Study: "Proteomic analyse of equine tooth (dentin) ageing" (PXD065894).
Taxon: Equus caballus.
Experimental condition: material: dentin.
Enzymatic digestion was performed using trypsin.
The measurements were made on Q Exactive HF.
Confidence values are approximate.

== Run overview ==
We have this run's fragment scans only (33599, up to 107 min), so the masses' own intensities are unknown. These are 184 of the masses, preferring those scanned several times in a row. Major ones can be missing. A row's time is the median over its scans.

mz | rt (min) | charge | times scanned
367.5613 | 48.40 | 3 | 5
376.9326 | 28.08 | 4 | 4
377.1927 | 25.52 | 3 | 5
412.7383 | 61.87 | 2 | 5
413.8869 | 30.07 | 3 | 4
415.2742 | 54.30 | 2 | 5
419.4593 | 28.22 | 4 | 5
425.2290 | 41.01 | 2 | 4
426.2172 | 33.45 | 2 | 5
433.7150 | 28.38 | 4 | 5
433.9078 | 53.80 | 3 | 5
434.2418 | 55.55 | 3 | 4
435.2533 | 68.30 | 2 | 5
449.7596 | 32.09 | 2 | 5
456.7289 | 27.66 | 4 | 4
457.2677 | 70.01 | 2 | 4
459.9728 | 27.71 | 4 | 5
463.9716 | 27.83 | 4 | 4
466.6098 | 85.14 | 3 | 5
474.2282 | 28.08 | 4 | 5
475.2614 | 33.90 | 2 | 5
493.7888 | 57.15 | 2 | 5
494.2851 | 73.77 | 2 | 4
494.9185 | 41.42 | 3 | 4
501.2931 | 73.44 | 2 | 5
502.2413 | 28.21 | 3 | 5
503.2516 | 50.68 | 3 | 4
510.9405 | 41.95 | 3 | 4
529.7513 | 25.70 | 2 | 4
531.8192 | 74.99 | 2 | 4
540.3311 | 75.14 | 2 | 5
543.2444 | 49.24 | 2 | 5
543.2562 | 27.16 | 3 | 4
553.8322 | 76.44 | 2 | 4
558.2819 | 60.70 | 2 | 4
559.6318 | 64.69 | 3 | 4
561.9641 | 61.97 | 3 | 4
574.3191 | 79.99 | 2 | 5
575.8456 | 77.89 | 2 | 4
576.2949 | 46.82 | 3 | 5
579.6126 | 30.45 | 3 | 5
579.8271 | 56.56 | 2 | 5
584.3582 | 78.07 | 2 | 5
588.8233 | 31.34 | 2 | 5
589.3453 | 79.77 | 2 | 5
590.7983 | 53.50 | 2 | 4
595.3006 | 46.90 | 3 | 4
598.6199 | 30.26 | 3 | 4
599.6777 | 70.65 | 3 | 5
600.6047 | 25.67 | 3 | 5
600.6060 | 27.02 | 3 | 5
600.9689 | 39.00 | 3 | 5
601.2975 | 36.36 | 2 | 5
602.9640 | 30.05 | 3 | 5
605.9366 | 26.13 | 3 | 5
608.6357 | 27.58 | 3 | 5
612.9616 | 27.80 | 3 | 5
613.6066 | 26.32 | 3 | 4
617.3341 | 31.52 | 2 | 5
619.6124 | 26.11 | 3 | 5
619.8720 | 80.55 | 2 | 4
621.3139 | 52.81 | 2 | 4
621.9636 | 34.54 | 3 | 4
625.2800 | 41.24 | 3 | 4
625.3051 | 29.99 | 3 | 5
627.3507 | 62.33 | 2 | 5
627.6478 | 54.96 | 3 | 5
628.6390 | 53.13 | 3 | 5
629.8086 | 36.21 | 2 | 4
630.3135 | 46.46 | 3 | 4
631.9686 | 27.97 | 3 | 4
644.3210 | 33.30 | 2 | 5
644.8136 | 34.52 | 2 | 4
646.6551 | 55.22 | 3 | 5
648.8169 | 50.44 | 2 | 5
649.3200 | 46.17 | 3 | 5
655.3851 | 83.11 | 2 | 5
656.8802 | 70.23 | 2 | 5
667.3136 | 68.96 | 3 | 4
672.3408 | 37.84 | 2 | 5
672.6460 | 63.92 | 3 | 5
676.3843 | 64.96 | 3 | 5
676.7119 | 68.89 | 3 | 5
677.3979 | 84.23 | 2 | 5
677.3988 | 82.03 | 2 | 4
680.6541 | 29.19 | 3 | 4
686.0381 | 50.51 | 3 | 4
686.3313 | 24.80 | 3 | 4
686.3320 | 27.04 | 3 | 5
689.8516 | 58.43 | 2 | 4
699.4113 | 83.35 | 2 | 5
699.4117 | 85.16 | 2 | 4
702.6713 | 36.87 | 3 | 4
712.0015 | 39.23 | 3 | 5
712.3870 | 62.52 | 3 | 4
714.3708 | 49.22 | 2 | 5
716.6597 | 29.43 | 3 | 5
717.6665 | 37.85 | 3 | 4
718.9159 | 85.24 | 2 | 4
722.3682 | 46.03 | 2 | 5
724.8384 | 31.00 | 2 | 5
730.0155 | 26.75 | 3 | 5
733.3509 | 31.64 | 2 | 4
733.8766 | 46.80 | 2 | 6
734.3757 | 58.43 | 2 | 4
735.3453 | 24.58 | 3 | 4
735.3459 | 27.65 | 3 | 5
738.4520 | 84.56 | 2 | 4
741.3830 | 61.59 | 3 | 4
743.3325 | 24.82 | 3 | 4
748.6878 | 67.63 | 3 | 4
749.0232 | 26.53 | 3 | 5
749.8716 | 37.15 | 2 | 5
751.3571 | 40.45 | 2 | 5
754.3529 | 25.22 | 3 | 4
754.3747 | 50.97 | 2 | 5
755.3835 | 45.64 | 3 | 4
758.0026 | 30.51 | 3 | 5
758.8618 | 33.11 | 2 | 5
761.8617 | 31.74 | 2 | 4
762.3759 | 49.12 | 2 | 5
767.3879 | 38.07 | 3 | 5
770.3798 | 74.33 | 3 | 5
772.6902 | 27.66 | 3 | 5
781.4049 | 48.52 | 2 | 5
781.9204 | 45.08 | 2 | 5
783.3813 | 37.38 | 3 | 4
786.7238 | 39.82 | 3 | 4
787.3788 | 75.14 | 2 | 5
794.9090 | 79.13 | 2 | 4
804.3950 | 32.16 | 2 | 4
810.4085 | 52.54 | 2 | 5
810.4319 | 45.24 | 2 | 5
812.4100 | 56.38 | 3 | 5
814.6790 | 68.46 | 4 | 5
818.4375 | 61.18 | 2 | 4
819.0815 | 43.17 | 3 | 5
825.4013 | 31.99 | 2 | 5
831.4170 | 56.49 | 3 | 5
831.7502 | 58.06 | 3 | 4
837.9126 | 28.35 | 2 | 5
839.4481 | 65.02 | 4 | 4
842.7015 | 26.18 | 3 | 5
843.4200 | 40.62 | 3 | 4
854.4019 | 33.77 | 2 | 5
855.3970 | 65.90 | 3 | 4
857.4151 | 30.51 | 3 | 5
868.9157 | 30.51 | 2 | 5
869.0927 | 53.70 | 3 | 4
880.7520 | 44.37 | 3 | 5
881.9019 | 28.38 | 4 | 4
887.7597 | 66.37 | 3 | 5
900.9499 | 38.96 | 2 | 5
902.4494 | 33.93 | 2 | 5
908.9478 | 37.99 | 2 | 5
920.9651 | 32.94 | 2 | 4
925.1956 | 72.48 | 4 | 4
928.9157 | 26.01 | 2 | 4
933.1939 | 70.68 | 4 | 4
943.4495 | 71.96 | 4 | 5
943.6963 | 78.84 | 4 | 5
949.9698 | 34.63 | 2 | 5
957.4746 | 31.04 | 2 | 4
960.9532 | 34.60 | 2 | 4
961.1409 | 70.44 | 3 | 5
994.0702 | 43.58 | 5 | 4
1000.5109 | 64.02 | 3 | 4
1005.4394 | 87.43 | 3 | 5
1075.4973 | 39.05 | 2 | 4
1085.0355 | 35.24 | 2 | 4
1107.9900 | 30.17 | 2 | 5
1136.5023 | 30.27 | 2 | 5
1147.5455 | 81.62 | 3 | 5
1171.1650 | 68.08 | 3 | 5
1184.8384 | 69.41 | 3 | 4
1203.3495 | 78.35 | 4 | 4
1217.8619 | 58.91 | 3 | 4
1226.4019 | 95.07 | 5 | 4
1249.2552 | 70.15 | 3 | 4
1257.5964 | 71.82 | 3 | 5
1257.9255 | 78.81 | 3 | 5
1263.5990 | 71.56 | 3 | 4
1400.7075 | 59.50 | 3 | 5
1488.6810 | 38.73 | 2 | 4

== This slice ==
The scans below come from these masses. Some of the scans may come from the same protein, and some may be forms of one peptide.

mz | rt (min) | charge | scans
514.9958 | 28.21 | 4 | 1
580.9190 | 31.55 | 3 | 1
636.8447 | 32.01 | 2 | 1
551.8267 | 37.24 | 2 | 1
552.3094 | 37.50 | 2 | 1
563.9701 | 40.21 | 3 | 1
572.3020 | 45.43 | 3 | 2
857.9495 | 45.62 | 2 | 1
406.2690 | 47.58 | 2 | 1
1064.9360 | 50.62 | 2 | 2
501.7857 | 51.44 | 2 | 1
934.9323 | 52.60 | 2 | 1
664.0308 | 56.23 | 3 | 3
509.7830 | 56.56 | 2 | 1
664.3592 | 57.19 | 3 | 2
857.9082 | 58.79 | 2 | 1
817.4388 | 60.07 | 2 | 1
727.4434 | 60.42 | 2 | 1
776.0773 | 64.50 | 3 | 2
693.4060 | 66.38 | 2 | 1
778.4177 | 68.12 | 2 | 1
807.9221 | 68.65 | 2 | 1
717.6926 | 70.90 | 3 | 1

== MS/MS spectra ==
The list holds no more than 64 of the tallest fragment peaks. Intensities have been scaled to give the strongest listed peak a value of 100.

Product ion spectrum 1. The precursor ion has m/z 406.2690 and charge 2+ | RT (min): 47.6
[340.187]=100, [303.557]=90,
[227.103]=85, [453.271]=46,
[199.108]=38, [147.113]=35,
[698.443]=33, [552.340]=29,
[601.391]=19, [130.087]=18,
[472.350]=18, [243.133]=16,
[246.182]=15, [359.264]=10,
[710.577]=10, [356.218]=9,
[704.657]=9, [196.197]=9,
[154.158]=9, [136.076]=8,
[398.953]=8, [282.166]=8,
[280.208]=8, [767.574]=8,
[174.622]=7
Putative peptide: IPELLVK
Match confidence: 99%
Could also be: n/a
Identified fragments: 340.19 b3 | 227.10 PE internal | 453.27 b4 | 199.11 PE-CO internal | 147.11 y1 | 698.44 y6 | 552.34 PELLV internal | 601.39 y5 | 130.09 y1-NH3 | 472.35 y4 | 243.13 EL internal | 246.18 y2 | 359.26 y3 | 356.22 ELL internal

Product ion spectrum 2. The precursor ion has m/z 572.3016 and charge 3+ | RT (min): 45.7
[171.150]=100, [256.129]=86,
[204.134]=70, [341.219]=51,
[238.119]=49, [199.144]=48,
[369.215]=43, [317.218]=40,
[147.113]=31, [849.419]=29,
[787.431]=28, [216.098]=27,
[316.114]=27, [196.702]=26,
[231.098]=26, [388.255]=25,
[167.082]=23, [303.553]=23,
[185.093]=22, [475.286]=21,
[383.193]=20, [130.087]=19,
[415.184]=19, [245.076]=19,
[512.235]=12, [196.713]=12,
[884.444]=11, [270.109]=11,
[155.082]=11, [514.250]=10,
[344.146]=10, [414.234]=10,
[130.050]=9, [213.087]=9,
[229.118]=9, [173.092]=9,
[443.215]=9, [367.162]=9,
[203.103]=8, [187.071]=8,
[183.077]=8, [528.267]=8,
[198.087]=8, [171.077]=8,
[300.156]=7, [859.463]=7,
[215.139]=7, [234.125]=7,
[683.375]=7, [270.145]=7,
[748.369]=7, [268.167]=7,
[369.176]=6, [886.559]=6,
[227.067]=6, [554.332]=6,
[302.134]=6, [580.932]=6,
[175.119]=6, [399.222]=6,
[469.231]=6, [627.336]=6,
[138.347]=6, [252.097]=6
Putative peptide: VVEN[+0.9840]ALTEASQPSAIGK
Match confidence: 98%
Could also be: n/a
Identified fragments: 171.15 a2 | 256.13 PSA internal | 204.13 y2 | 238.12 PSA-H2O internal | 199.14 b2 | 369.22 PSAI internal | 317.22 y3 | 147.11 y1 | 787.43 y8 | 316.11 EN[+0.9840]A internal | 388.26 y4 | 475.29 y5 | 130.09 y1-NH3 | 415.18 VEN[+0.9840]A internal | 514.25 b5 | 344.15 VEN[+0.9840] internal | 443.22 b4 | 300.16 N[+0.9840]AL internal | 683.38 y7-NH3 | 554.33 y6-H2O | 302.13 TEA internal | 627.34 b6

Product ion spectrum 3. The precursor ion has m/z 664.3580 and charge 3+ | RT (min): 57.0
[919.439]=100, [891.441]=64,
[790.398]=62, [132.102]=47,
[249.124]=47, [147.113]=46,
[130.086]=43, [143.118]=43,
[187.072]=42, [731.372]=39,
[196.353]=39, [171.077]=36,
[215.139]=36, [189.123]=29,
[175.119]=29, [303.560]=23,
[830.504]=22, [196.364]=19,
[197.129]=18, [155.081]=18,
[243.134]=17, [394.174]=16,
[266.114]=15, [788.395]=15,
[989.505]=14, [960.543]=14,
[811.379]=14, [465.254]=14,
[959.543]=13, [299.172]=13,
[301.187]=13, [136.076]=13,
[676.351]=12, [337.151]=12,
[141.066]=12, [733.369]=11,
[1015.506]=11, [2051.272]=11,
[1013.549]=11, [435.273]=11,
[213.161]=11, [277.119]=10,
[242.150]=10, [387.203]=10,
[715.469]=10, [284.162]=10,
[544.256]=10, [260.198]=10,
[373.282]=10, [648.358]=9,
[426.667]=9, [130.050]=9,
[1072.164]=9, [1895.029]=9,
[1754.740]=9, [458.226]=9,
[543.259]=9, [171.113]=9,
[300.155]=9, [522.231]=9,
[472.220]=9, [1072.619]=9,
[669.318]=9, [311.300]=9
Putative peptide: RPPGGPGGGGELEN[+0.9840]TLQLIK
Match confidence: 90%
Could also be: RPPGGPGGGGELENTLQ[+0.9840]LIK (5%)
Localization is not certain.
Identified fragments for the first candidate: 919.44 b11 | 891.44 a11 | 790.40 b10 | 147.11 y1 | 130.09 y1-NH3 | 830.50 y7 | 960.54 y8 M+1 | 465.25 b5 | 959.54 y8 | 676.35 b8 | 733.37 b9 | 1015.51 b12-NH3 | 715.47 y6 | 260.20 y2 | 373.28 y3 | 648.36 a8 | 458.23 N[+0.9840]TLQ internal | 300.16 GEL internal | 1072.62 y9

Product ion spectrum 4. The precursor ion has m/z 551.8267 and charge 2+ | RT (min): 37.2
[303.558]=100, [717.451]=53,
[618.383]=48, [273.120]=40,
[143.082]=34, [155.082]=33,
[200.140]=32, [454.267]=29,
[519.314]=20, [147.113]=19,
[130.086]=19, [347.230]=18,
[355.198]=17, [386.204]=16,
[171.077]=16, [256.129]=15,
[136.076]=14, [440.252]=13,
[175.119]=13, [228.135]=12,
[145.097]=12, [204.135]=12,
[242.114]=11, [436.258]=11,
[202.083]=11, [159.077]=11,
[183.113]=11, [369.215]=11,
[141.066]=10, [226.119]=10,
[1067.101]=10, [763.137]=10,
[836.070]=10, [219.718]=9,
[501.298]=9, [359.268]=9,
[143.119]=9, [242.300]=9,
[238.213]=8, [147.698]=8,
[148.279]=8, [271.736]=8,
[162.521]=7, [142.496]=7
Putative peptide: ASNLVVTATVK
Match confidence: 99%
Could also be: n/a
Identified fragments: 717.45 y7 | 618.38 y6 | 273.12 b3 | 519.31 y5 | 147.11 y1 | 130.09 y1-NH3 | 347.23 y3 | 386.20 b4 | 159.08 b2 | 141.07 b2-H2O

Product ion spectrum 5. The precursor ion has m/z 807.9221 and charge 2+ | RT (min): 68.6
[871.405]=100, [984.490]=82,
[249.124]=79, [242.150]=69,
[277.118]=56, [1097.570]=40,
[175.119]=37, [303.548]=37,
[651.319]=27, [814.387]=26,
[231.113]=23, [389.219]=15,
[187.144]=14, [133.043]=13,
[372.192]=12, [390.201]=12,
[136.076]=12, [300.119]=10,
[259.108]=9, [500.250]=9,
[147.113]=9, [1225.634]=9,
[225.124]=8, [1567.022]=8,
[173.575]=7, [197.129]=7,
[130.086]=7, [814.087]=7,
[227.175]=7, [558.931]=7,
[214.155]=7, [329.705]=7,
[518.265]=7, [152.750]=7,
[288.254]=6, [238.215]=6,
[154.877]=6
Putative peptide: EFLQLIGYSNFQR
Match confidence: 99%
Could also be: n/a
Identified fragments: 871.41 y7 | 984.49 y8 | 249.12 a2 | 242.15 LQ internal | 277.12 b2 | 1097.57 y9 | 175.12 y1 | 651.32 y5 | 814.39 y6 | 389.22 FLQ internal | 372.19 b3-H2O | 390.20 b3 | 136.08 Imm-Y | 259.11 b2-H2O | 500.25 b4-H2O | 1225.63 y10 | 227.18 LI internal | 214.16 LQ-CO internal | 518.27 b4

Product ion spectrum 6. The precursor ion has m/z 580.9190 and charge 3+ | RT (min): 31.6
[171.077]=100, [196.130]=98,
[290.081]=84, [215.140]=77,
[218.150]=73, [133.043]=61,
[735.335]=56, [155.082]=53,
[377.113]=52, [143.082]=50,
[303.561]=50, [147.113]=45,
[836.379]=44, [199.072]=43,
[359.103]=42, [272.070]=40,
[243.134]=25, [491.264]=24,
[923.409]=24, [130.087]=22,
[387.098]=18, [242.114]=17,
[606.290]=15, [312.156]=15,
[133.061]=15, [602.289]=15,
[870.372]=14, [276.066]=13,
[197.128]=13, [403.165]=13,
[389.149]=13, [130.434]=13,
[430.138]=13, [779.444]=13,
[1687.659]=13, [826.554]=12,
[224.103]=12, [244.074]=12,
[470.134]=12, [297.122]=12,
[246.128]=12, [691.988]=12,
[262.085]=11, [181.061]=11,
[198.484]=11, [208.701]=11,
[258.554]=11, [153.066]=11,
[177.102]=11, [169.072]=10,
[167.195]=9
Putative peptide: IEC[+57.0215]ESAQSTEDC[+57.0215]IAK
Match confidence: 99%
Could also be: n/a
Identified fragments: 215.14 a2 | 218.15 y2 | 133.04 Imm-C(cam) | 735.34 y6 | 377.11 C[+57.0215]ES internal | 147.11 y1 | 836.38 y7 | 359.10 C[+57.0215]ES-H2O internal | 243.13 b2 | 491.26 y4 | 923.41 y8 | 130.09 y1-NH3 | 606.29 y5 | 403.17 b3 | 389.15 DC[+57.0215]I internal

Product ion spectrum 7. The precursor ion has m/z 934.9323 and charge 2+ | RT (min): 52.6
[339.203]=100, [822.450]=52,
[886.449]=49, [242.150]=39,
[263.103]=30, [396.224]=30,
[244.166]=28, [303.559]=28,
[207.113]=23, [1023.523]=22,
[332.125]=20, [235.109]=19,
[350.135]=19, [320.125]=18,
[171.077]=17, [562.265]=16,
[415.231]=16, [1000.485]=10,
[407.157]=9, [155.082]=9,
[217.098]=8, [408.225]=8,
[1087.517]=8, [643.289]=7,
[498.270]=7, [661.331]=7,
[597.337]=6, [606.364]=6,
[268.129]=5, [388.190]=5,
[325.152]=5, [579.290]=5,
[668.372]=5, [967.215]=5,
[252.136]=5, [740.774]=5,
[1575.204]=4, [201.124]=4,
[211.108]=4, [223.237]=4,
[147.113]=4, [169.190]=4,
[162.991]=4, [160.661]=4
Putative peptide: FDSFGDLSNPGAVM[+15.9949]GNPK
Match confidence: 98%
Could also be: n/a
Identified fragments: 822.45 y9-CH4SO | 886.45 y9 | 263.10 b2 | 244.17 y2 | 1023.52 y11-CH4SO | 332.13 b3-H2O | 235.11 a2 | 350.14 b3 | 320.13 FGD internal | 562.27 y5 | 415.23 y4 | 1000.49 y10 | 407.16 DSFG internal | 1087.52 y11 | 498.27 y5-CH4SO | 661.33 y6 | 597.34 y6-CH4SO | 668.37 y7-CH4SO | 147.11 y1

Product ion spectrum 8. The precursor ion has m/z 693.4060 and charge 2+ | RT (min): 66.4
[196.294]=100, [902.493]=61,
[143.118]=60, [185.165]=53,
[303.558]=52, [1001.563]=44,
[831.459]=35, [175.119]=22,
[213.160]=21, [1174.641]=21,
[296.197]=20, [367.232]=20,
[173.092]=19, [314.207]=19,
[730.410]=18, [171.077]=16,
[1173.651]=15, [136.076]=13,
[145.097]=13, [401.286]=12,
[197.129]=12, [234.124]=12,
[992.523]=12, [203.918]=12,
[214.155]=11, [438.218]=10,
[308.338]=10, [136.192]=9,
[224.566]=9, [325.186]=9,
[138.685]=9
Putative peptide: VITAVATAEELLR
Match confidence: 99%
Could also be: n/a
Identified fragments: 902.49 y8 | 185.17 a2 | 1001.56 y9 | 831.46 y7 | 175.12 y1 | 213.16 b2 | 296.20 b3-H2O | 367.23 b4-H2O | 173.09 TA internal | 314.21 b3 | 730.41 y6 | 1173.65 y11 | 145.10 TA-CO internal | 401.29 y3

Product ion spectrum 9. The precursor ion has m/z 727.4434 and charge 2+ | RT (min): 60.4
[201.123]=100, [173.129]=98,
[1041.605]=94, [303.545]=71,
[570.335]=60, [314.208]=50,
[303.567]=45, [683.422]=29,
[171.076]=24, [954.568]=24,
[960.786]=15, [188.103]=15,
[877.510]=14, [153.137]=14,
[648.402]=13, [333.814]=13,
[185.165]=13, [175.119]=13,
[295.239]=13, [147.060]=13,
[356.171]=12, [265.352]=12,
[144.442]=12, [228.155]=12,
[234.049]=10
Putative peptide: SILVSGTILPVAQR
Match confidence: 99%
Could also be: n/a
Identified fragments: 201.12 b2 | 173.13 a2 | 1041.61 y10 | 570.34 y5 | 314.21 b3 | 683.42 y6 | 954.57 y9 | 175.12 y1

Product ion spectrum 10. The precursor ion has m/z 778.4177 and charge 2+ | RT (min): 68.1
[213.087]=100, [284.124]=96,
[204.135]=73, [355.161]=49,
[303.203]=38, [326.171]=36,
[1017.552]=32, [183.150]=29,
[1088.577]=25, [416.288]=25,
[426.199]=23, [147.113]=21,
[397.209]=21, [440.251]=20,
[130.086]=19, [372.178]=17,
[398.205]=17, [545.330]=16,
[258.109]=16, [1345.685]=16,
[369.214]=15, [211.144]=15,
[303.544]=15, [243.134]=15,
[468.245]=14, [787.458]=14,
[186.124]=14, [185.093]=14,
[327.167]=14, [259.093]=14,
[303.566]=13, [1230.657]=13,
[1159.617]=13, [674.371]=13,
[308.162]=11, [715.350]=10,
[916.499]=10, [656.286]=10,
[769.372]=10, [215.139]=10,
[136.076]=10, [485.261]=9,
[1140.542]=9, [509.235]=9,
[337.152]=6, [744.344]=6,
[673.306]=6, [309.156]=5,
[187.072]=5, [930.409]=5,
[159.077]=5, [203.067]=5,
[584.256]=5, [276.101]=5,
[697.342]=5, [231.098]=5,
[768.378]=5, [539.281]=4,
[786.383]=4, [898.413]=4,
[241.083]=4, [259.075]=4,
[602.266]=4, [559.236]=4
Putative peptide: LPDAAATELEELVGK
Match confidence: 99%
Could also be: n/a
Identified fragments: 213.09 PD internal | 284.12 PDA internal | 204.14 y2 | 355.16 PDAA internal | 303.20 y3 | 326.17 b3 | 1017.55 y9 | 183.15 a2 | 1088.58 y10 | 416.29 y4 | 426.20 PDAAA internal | 147.11 y1 | 397.21 b4 | 440.25 a5 | 130.09 y1-NH3 | 372.18 ELE internal | 545.33 y5 | 258.11 DAA internal | 1345.69 y13 | 369.21 a4 | 211.14 b2 | 243.13 EL internal | 468.25 b5 | 787.46 y7 | 186.12 y2-H2O | 185.09 PD-CO internal | 259.09 EE internal | 1230.66 y12 | 1159.62 y11 | 674.37 y6 | 308.16 b3-H2O | 916.50 y8 | 769.37 b8 | 215.14 EL-CO internal | 485.26 LEEL internal | 1140.54 b11 | 187.07 DA internal | 159.08 DA-CO internal | 231.10 TE internal | 539.28 b6 | 241.08 EE-H2O internal

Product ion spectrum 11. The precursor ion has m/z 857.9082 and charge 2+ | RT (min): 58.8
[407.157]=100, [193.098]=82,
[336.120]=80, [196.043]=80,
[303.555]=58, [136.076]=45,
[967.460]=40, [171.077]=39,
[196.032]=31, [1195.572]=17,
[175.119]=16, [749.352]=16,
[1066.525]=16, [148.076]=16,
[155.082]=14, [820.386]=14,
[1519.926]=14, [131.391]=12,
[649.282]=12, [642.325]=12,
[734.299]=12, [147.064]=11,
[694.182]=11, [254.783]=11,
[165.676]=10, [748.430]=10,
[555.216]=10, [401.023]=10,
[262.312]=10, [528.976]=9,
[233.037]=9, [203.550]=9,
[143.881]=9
Putative peptide: [+57.0215]-YDALEVFAGSGTSGQR
Match confidence: 70%
Could also be: YD[+57.0215]ALEVFAGSGTSGQR (5%)
Localization is not certain.
Identified fragments for the first candidate: 407.16 b3 | 193.10 a1 | 336.12 b2 | 136.08 Imm-Y | 967.46 y10 | 1195.57 y12 | 175.12 y1 | 749.35 y8 | 1066.53 y11 | 820.39 y9 | 649.28 b5

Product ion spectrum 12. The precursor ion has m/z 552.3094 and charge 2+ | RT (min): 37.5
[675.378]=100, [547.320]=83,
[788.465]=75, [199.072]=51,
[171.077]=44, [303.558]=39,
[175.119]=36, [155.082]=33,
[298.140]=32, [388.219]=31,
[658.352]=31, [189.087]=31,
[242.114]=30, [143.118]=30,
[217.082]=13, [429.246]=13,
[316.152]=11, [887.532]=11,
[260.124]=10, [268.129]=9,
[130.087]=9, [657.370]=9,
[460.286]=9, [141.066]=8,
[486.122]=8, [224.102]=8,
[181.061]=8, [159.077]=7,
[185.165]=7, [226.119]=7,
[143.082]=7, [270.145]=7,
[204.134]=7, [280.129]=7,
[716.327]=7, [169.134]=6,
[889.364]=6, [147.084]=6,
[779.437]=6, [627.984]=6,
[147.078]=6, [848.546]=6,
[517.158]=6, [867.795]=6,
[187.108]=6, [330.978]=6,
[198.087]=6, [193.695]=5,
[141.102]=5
Putative peptide: ESVIQSATIR
Match confidence: 99%
Could also be: n/a
Identified fragments: 675.38 y6 | 547.32 y5 | 788.47 y7 | 199.07 b2-H2O | 175.12 y1 | 298.14 b3-H2O | 658.35 y6-NH3 | 189.09 a2 | 242.11 SAT-H2O internal | 217.08 b2 | 316.15 b3 | 887.53 y8 | 260.12 SAT internal | 657.37 y6-H2O | 460.29 y4 | 141.07 SA-H2O internal | 159.08 SA internal | 187.11 SV internal

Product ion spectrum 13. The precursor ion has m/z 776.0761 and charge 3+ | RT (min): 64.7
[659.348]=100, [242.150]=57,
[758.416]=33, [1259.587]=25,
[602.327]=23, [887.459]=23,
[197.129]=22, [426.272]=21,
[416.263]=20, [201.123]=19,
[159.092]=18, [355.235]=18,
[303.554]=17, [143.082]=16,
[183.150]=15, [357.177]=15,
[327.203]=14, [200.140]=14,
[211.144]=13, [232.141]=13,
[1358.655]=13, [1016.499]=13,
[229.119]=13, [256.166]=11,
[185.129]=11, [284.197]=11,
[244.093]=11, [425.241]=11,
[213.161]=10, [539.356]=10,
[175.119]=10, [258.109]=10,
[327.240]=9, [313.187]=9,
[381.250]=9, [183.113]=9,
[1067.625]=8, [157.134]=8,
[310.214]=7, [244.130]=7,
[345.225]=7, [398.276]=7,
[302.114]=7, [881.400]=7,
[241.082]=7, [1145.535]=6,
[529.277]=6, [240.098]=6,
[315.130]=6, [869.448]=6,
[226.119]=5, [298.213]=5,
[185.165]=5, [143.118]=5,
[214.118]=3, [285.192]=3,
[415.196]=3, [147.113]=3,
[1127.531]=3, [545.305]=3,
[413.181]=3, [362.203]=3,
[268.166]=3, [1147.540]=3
Putative peptide: AAVLALWDKVNEEEVGGEALGR
Match confidence: 99%
Could also be: n/a
Identified fragments: 659.35 y7 | 242.15 b3 | 758.42 y8 | 1259.59 y12 | 602.33 y6 | 887.46 y9 | 426.27 b5 | 416.26 y4 | 201.12 EV-CO internal | 159.09 Imm-W | 355.24 b4 | 143.08 b2 | 232.14 y2 | 1358.66 y13 | 1016.50 y10 | 229.12 EV internal | 185.13 LA internal | 284.20 AVL internal | 244.09 NE internal | 213.16 VL internal | 539.36 b6 | 175.12 y1 | 258.11 GEA internal | 327.24 a4 | 1067.63 b10 | 157.13 LA-CO internal | 244.13 DK internal | 345.23 y3 | 398.28 a5 | 302.11 WD internal | 1145.54 y11 | 529.28 WDKV internal | 240.10 GEA-H2O internal | 315.13 GGEA internal | 869.45 y9-H2O | 298.21 LAL internal | 185.17 VL-CO internal | 214.12 VN internal | 415.20 LWD internal | 1127.53 y11-H2O | 545.31 y5

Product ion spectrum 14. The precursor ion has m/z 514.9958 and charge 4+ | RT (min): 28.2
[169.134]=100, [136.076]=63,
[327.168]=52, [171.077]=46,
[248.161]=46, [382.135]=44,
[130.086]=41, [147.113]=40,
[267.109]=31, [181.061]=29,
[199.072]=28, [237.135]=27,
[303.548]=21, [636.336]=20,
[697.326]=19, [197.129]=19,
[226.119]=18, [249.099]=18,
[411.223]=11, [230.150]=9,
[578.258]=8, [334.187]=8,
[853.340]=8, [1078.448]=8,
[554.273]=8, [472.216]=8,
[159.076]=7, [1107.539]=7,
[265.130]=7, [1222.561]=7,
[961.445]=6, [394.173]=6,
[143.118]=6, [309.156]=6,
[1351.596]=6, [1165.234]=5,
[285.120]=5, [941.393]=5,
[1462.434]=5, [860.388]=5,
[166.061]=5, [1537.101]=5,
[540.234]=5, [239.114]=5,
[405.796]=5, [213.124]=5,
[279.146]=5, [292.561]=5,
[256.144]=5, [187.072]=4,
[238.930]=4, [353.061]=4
Putative peptide: ESGVPVHEN[+0.9840]ERGEPQYTK
Match confidence: 85%
Could also be: n/a
Identified fragments: 136.08 Imm-Y | 248.16 y2 | 382.14 HEN[+0.9840] internal | 130.09 y1-NH3 | 147.11 y1 | 199.07 b2-H2O | 636.34 y5 | 411.22 y3 | 230.15 y2-H2O | 578.26 PVHEN[+0.9840] internal | 334.19 PVH internal | 554.27 y9++ | 472.22 ERGE internal | 1107.54 y9 | 1222.56 y10 | 1351.60 y11 | 540.23 b10++

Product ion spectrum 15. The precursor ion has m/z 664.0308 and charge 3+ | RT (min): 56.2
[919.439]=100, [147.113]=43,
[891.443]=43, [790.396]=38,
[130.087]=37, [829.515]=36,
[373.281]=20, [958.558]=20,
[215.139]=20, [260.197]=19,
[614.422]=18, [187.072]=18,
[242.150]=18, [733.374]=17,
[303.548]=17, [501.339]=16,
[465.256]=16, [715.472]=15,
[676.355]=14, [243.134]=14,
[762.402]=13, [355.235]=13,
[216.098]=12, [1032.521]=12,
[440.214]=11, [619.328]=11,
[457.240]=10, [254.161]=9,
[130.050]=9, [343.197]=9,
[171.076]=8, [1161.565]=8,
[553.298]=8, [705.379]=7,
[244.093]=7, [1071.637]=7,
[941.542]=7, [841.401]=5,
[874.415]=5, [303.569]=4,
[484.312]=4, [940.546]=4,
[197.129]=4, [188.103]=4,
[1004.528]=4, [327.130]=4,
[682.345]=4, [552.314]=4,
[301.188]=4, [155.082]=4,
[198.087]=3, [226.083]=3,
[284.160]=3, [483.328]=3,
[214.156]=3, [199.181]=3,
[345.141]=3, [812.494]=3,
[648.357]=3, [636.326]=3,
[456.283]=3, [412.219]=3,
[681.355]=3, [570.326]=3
Compared with scan 3, the neutral mass is about 0.98 Da lighter. Shared peaks include that scan's b8, b9, b10, b11, y1, y2, y3 and y6. Moved by the same mass: that scan's y7 to 829.52, y8 to 958.56, y9 to 1071.64.
Putative peptide: RPPGGPGGGGELENTLQLIK
Match confidence: 99%
Could also be: n/a
Identified fragments: 919.44 b11 | 147.11 y1 | 891.44 a11 | 790.40 b10 | 130.09 y1-NH3 | 829.52 y7 | 373.28 y3 | 958.56 y8 | 215.14 TL internal | 260.20 y2 | 614.42 y5 | 187.07 GE internal | 242.15 LQ internal | 733.37 b9 | 501.34 y4 | 465.26 b5 | 715.47 y6 | 676.36 b8 | 243.13 EL internal | 762.40 a10 | 355.24 LQL internal | 216.10 NT internal | 1032.52 b12 | 619.33 b7 | 457.24 NTLQ internal | 254.16 b2 | 343.20 TLQ internal | 1161.57 b13 | 705.38 a9 | 244.09 EN internal | 1071.64 y9 | 484.31 y4-NH3 | 940.55 y8-H2O | 197.13 TL-H2O internal | 188.10 NT-CO internal | 1004.53 a12 | 327.13 ENT-H2O internal | 155.08 PG internal | 198.09 NT-H2O internal | 226.08 EN-H2O internal | 483.33 y4-H2O | 214.16 LQ-CO internal | 345.14 ENT internal | 812.49 y7-NH3 | 648.36 a8 | 456.28 TLQL internal

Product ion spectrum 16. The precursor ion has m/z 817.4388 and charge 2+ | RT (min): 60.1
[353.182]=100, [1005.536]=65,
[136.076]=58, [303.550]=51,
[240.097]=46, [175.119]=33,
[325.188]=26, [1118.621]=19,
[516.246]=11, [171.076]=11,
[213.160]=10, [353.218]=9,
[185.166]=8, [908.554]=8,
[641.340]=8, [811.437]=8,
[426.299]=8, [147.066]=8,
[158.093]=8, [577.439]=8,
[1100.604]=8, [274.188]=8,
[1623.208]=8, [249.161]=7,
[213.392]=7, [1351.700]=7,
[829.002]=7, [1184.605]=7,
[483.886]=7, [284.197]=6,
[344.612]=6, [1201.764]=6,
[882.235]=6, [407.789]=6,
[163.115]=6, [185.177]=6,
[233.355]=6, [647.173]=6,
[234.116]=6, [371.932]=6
Putative peptide: [-17.0265]-QQLYIGSTSTVAQVR
Match confidence: 90%
Could also be: n/a
Identified fragments: 353.18 b3 | 1005.54 y10 | 136.08 Imm-Y | 240.10 b2 | 175.12 y1 | 325.19 a3 | 1118.62 y11 | 516.25 b4 | 641.34 y12++ | 158.09 y1-NH3 | 1100.60 y11-H2O | 274.19 y2

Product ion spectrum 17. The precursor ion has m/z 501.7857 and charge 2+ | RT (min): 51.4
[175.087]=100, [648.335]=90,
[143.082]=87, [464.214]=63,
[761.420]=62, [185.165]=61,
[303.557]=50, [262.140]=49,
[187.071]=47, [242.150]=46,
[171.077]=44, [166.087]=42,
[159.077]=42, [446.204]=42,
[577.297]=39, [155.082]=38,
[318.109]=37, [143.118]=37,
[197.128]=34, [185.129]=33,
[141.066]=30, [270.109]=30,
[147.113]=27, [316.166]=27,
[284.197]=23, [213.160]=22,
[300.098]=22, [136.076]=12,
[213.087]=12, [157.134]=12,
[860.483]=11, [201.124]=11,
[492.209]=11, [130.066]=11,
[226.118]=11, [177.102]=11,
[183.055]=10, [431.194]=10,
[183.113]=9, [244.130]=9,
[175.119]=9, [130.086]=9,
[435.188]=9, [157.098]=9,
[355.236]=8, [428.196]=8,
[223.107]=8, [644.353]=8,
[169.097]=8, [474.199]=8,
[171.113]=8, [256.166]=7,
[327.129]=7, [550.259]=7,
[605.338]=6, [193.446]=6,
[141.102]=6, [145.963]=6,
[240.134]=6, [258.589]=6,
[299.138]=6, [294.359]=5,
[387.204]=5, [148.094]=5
Compared with scan 13, this peptide measures about 1323.65 Da lighter. The peaks in common include that scan's b2, b3 and b4.
Putative peptide: AAVLALW[+15.9949]DK
Match confidence: 90%
Could also be: n/a
Identified fragments: 648.34 y5 | 143.08 b2 | 464.21 y3 | 761.42 y6 | 262.14 y2 | 242.15 b3 | 446.20 y3-H2O | 577.30 y4 | 147.11 y1 | 284.20 AVL internal | 860.48 y7 | 431.19 LW[+15.9949]D internal | 244.13 y2-H2O | 130.09 y1-NH3 | 355.24 b4 | 387.20 ALW[+15.9949] internal

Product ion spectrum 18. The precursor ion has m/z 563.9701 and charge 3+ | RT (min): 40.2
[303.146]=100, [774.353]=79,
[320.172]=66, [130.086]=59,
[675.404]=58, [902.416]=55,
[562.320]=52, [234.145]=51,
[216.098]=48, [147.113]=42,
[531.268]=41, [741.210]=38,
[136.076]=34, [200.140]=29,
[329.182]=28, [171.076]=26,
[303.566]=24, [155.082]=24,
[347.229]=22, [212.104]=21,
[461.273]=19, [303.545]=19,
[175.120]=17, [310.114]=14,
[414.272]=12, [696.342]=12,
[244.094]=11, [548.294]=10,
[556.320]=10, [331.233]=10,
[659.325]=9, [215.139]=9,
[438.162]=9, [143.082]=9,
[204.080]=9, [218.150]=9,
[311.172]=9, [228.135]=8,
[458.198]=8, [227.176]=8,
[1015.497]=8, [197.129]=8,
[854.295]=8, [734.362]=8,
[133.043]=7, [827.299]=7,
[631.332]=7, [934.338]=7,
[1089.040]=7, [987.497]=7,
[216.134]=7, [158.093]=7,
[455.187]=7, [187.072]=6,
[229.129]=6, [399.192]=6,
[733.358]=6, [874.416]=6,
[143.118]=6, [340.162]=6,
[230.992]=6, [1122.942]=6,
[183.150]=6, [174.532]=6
Putative peptide: YRPNQDQILTNISK
Match confidence: 99%
Could also be: n/a
Identified fragments: 303.15 b2-NH3 | 774.35 b6 | 320.17 b2 | 130.09 y1-NH3 | 675.40 y6 | 902.42 b7 | 562.32 y5 | 234.15 y2 | 216.10 TN internal | 147.11 y1 | 531.27 b4 | 136.08 Imm-Y | 200.14 NI-CO internal | 329.18 LTN internal | 347.23 y3 | 212.10 PN internal | 461.27 y4 | 244.09 QD internal | 659.33 b5 | 215.14 LT internal | 311.17 LTN-H2O internal | 228.14 NI internal | 227.18 IL internal | 1015.50 b8 | 197.13 LT-H2O internal | 631.33 a5 | 987.50 a8 | 216.13 y2-H2O | 455.19 PNQD internal | 874.42 a7 | 340.16 PNQ internal

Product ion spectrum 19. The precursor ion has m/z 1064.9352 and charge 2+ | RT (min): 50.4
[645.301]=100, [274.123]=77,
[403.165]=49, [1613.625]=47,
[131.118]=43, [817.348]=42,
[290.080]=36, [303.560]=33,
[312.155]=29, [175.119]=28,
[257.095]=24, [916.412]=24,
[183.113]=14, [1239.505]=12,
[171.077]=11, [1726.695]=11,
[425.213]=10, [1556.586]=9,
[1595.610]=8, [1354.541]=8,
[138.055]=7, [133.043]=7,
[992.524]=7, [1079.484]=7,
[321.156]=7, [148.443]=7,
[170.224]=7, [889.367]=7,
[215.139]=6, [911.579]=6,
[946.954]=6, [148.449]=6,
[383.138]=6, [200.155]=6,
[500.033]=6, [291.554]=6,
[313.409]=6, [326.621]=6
Putative peptide: LC[+57.0215]EIGSDDC[+57.0215]YVGDGYSYR
Match confidence: 99%
Could also be: n/a
Identified fragments: 645.30 y5 | 274.12 b2 | 403.17 b3 | 1613.63 y14 | 817.35 y7 | 290.08 C[+57.0215]E internal | 175.12 y1 | 916.41 y8 | 1239.51 y10 | 1726.70 y15 | 425.21 y3 | 1556.59 y13 | 1595.61 y14-H2O | 1354.54 y11 | 133.04 Imm-C(cam) | 1079.48 y9 | 321.16 y2-NH3

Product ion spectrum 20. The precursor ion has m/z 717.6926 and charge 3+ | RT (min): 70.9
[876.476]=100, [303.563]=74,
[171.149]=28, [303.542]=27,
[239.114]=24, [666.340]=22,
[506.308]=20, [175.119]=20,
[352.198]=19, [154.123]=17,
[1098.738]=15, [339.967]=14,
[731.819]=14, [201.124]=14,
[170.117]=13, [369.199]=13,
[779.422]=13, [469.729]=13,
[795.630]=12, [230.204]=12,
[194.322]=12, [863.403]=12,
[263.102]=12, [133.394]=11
Putative peptide: THLLTC[+57.0215]GTGAFDPLC[+57.0215]AFIR picked at isotope +1
Match confidence: 90%
Could also be: n/a
Identified fragments: 876.48 y7 | 239.11 b2 | 666.34 y5 | 506.31 y4 | 175.12 y1 | 352.20 b3 | 779.42 y6 | 263.10 FD internal

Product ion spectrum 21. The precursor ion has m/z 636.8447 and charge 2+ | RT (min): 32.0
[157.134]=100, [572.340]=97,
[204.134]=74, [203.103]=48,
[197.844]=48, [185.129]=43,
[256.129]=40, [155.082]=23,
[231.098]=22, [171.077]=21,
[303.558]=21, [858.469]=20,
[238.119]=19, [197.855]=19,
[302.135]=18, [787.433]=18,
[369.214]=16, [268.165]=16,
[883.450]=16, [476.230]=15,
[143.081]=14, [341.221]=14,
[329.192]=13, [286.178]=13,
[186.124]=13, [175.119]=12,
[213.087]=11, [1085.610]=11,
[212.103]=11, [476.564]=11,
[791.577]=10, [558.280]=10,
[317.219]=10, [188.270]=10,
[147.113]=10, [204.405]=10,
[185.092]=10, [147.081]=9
Relative to scan 2, the neutral mass is about 442.21 Da lighter. Recurring here: that scan's y1, y2, y3 and y8. Moved by the same mass: that scan's b6 to 185.13 (b2 here).
Putative peptide: ALTEASQPSAIGK
Match confidence: 99%
Could also be: n/a
Identified fragments: 157.13 a2 | 572.34 y6 | 204.13 y2 | 203.10 TE-CO internal | 185.13 b2 | 256.13 PSA internal | 231.10 TE internal | 858.47 y9 | 238.12 PSA-H2O internal | 302.14 TEA internal | 787.43 y8 | 369.21 PSAI internal | 268.17 b3-H2O | 286.18 b3 | 186.12 y2-H2O | 213.09 TE-H2O internal | 317.22 y3 | 147.11 y1 | 185.09 PS internal

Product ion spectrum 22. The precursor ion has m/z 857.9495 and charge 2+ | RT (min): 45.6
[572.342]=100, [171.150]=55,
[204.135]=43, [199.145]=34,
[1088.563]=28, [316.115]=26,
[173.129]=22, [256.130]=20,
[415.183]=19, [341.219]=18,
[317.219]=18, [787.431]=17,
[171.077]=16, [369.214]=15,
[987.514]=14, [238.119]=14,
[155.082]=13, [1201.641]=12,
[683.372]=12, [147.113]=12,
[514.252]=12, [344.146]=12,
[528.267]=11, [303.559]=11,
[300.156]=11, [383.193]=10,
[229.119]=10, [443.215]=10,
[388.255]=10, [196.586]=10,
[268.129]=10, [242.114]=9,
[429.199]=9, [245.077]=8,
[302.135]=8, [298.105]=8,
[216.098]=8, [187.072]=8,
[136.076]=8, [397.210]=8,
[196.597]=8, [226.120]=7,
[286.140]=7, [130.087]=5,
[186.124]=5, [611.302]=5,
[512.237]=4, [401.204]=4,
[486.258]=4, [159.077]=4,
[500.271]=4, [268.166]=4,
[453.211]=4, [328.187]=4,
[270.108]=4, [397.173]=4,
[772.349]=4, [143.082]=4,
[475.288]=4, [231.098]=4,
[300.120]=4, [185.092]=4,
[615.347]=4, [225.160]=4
The same neutral mass as scan 2, in a different charge state and at about the same time. Shared peaks include scan 2's b4, b5, y1, y2, y3, y4, y5 and y8.
Putative peptide: VVEN[+0.9840]ALTEASQPSAIGK
Match confidence: 99%
Could also be: n/a
Identified fragments: 572.34 y6 | 171.15 a2 | 204.14 y2 | 199.15 b2 | 1088.56 y11 | 316.12 EN[+0.9840]A internal | 256.13 PSA internal | 415.18 VEN[+0.9840]A internal | 317.22 y3 | 787.43 y8 | 369.21 PSAI internal | 987.51 y10 | 238.12 PSA-H2O internal | 1201.64 y12 | 683.37 y7-NH3 | 147.11 y1 | 514.25 b5 | 344.15 VEN[+0.9840] internal | 300.16 N[+0.9840]AL internal | 229.12 VE internal | 443.22 b4 | 388.26 y4 | 429.20 EN[+0.9840]AL internal | 245.08 EN[+0.9840] internal | 302.14 TEA internal | 298.11 EN[+0.9840]A-H2O internal | 216.10 SQ internal | 187.07 N[+0.9840]A internal | 226.12 QP internal | 130.09 y1-NH3 | 186.12 y2-H2O | 401.20 N[+0.9840]ALT internal | 486.26 a5 | 159.08 AS internal | 328.19 b3 | 475.29 y5 | 231.10 TE internal | 185.09 PS internal

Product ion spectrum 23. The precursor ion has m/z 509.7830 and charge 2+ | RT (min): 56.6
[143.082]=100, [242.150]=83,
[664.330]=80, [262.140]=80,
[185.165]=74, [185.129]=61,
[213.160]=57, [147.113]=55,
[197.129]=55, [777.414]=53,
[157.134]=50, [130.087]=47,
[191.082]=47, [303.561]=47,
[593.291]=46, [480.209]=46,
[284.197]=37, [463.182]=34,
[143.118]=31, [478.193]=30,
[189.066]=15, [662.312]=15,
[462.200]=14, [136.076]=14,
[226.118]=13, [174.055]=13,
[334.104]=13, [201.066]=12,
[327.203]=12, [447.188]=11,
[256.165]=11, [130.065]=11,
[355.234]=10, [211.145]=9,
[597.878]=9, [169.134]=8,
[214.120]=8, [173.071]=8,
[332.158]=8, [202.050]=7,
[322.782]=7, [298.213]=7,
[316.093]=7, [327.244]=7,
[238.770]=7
Compared with scan 17, the neutral mass is about 15.99 Da heavier. Recurring here: scan 17's b2, b3, b4, y1 and y2. Shifted by that mass: scan 17's y3 to 480.21, y4 to 593.29, y5 to 664.33, y6 to 777.41.
Putative peptide: AAVLALW[+31.9898]DK
Match confidence: 90%
Could also be: n/a
Identified fragments: 143.08 b2 | 242.15 b3 | 664.33 y5 | 262.14 y2 | 185.17 VL-CO internal | 185.13 LA internal | 213.16 VL internal | 147.11 y1 | 777.41 y6 | 157.13 LA-CO internal | 130.09 y1-NH3 | 593.29 y4 | 480.21 y3 | 284.20 AVL internal | 463.18 y3-NH3 | 462.20 y3-H2O | 334.10 W[+31.9898]D internal | 447.19 LW[+31.9898]D internal | 355.23 b4 | 332.16 LW[+31.9898] internal | 298.21 LAL internal

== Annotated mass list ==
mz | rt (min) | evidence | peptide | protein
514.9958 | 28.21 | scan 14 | ESGVPVHEN[+0.9840]ERGEPQYTK | DSPP
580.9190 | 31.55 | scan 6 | IEC[+57.0215]ESAQSTEDC[+57.0215]IAK | TF
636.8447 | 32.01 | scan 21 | ALTEASQPSAIGK | DSPP
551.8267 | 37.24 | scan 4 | ASNLVVTATVK | PCOLCE
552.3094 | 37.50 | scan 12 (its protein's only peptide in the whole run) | ESVIQSATIR | Peptidase S1 domain-containing protein (A0A9L0RAC4) (rests on one peptide)
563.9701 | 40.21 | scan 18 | YRPNQDQILTNISK | PCOLCE
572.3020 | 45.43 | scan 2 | VVEN[+0.9840]ALTEASQPSAIGK | DSPP
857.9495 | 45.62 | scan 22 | VVEN[+0.9840]ALTEASQPSAIGK | DSPP
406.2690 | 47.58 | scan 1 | IPELLVK | SERPINB1
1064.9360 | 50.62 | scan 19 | LC[+57.0215]EIGSDDC[+57.0215]YVGDGYSYR | HABP2
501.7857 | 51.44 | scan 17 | AAVLALW[+15.9949]DK | HBB (or a close relative)
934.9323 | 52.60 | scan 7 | FDSFGDLSNPGAVM[+15.9949]GNPK | HBB (or a close relative)
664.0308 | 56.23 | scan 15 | RPPGGPGGGGELENTLQLIK | OLFML3
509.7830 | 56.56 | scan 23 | AAVLALW[+31.9898]DK | HBB (or a close relative)
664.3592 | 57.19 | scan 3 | RPPGGPGGGGELEN[+0.9840]TLQLIK (site uncertain) | OLFML3
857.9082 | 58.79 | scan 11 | [+57.0215]-YDALEVFAGSGTSGQR (uncertain) | PCOLCE, if the peptide is right
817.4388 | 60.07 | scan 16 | [-17.0265]-QQLYIGSTSTVAQVR | SEMA3E
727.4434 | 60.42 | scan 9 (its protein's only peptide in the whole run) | SILVSGTILPVAQR | Galectin (A0A3Q2H473) (rests on one peptide)
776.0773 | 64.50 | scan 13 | AAVLALWDKVNEEEVGGEALGR | HBB (or a close relative)
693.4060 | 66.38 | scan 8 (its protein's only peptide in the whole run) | VITAVATAEELLR | TMEM132C (rests on one peptide)
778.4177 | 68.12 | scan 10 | LPDAAATELEELVGK | Vitamin D-binding protein (F6T0P6)
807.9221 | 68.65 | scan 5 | EFLQLIGYSNFQR | SEMA3E
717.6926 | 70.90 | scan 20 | THLLTC[+57.0215]GTGAFDPLC[+57.0215]AFIR picked at isotope +1 | SEMA3E

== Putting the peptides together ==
- Scans 2, 14, 21 and 22: 3 peptides of Dentin sialophosphoprotein (DSPP, F7BYK3). These scans cover residues 24-41 and 326-342 of its 1110 residues.
- Scans 4 and 18: 2 peptides of Procollagen C-endopeptidase enhancer (PCOLCE, F6WZ69). These scans cover residues 391-401 and 478-491 of its 495 residues. Scan 11 may belong here too.
- Scans 5, 16 and 20: 3 peptides of Semaphorin 3E (SEMA3E, F7DIP3). These scans cover residues 128-146, 540-554 and 752-764 of its 815 residues.
- Scans 7, 13, 17 and 23: 3 peptides of Hemoglobin subunit beta (HBB, P02062). These scans cover residues 9-30 and 42-59 of its 146 residues.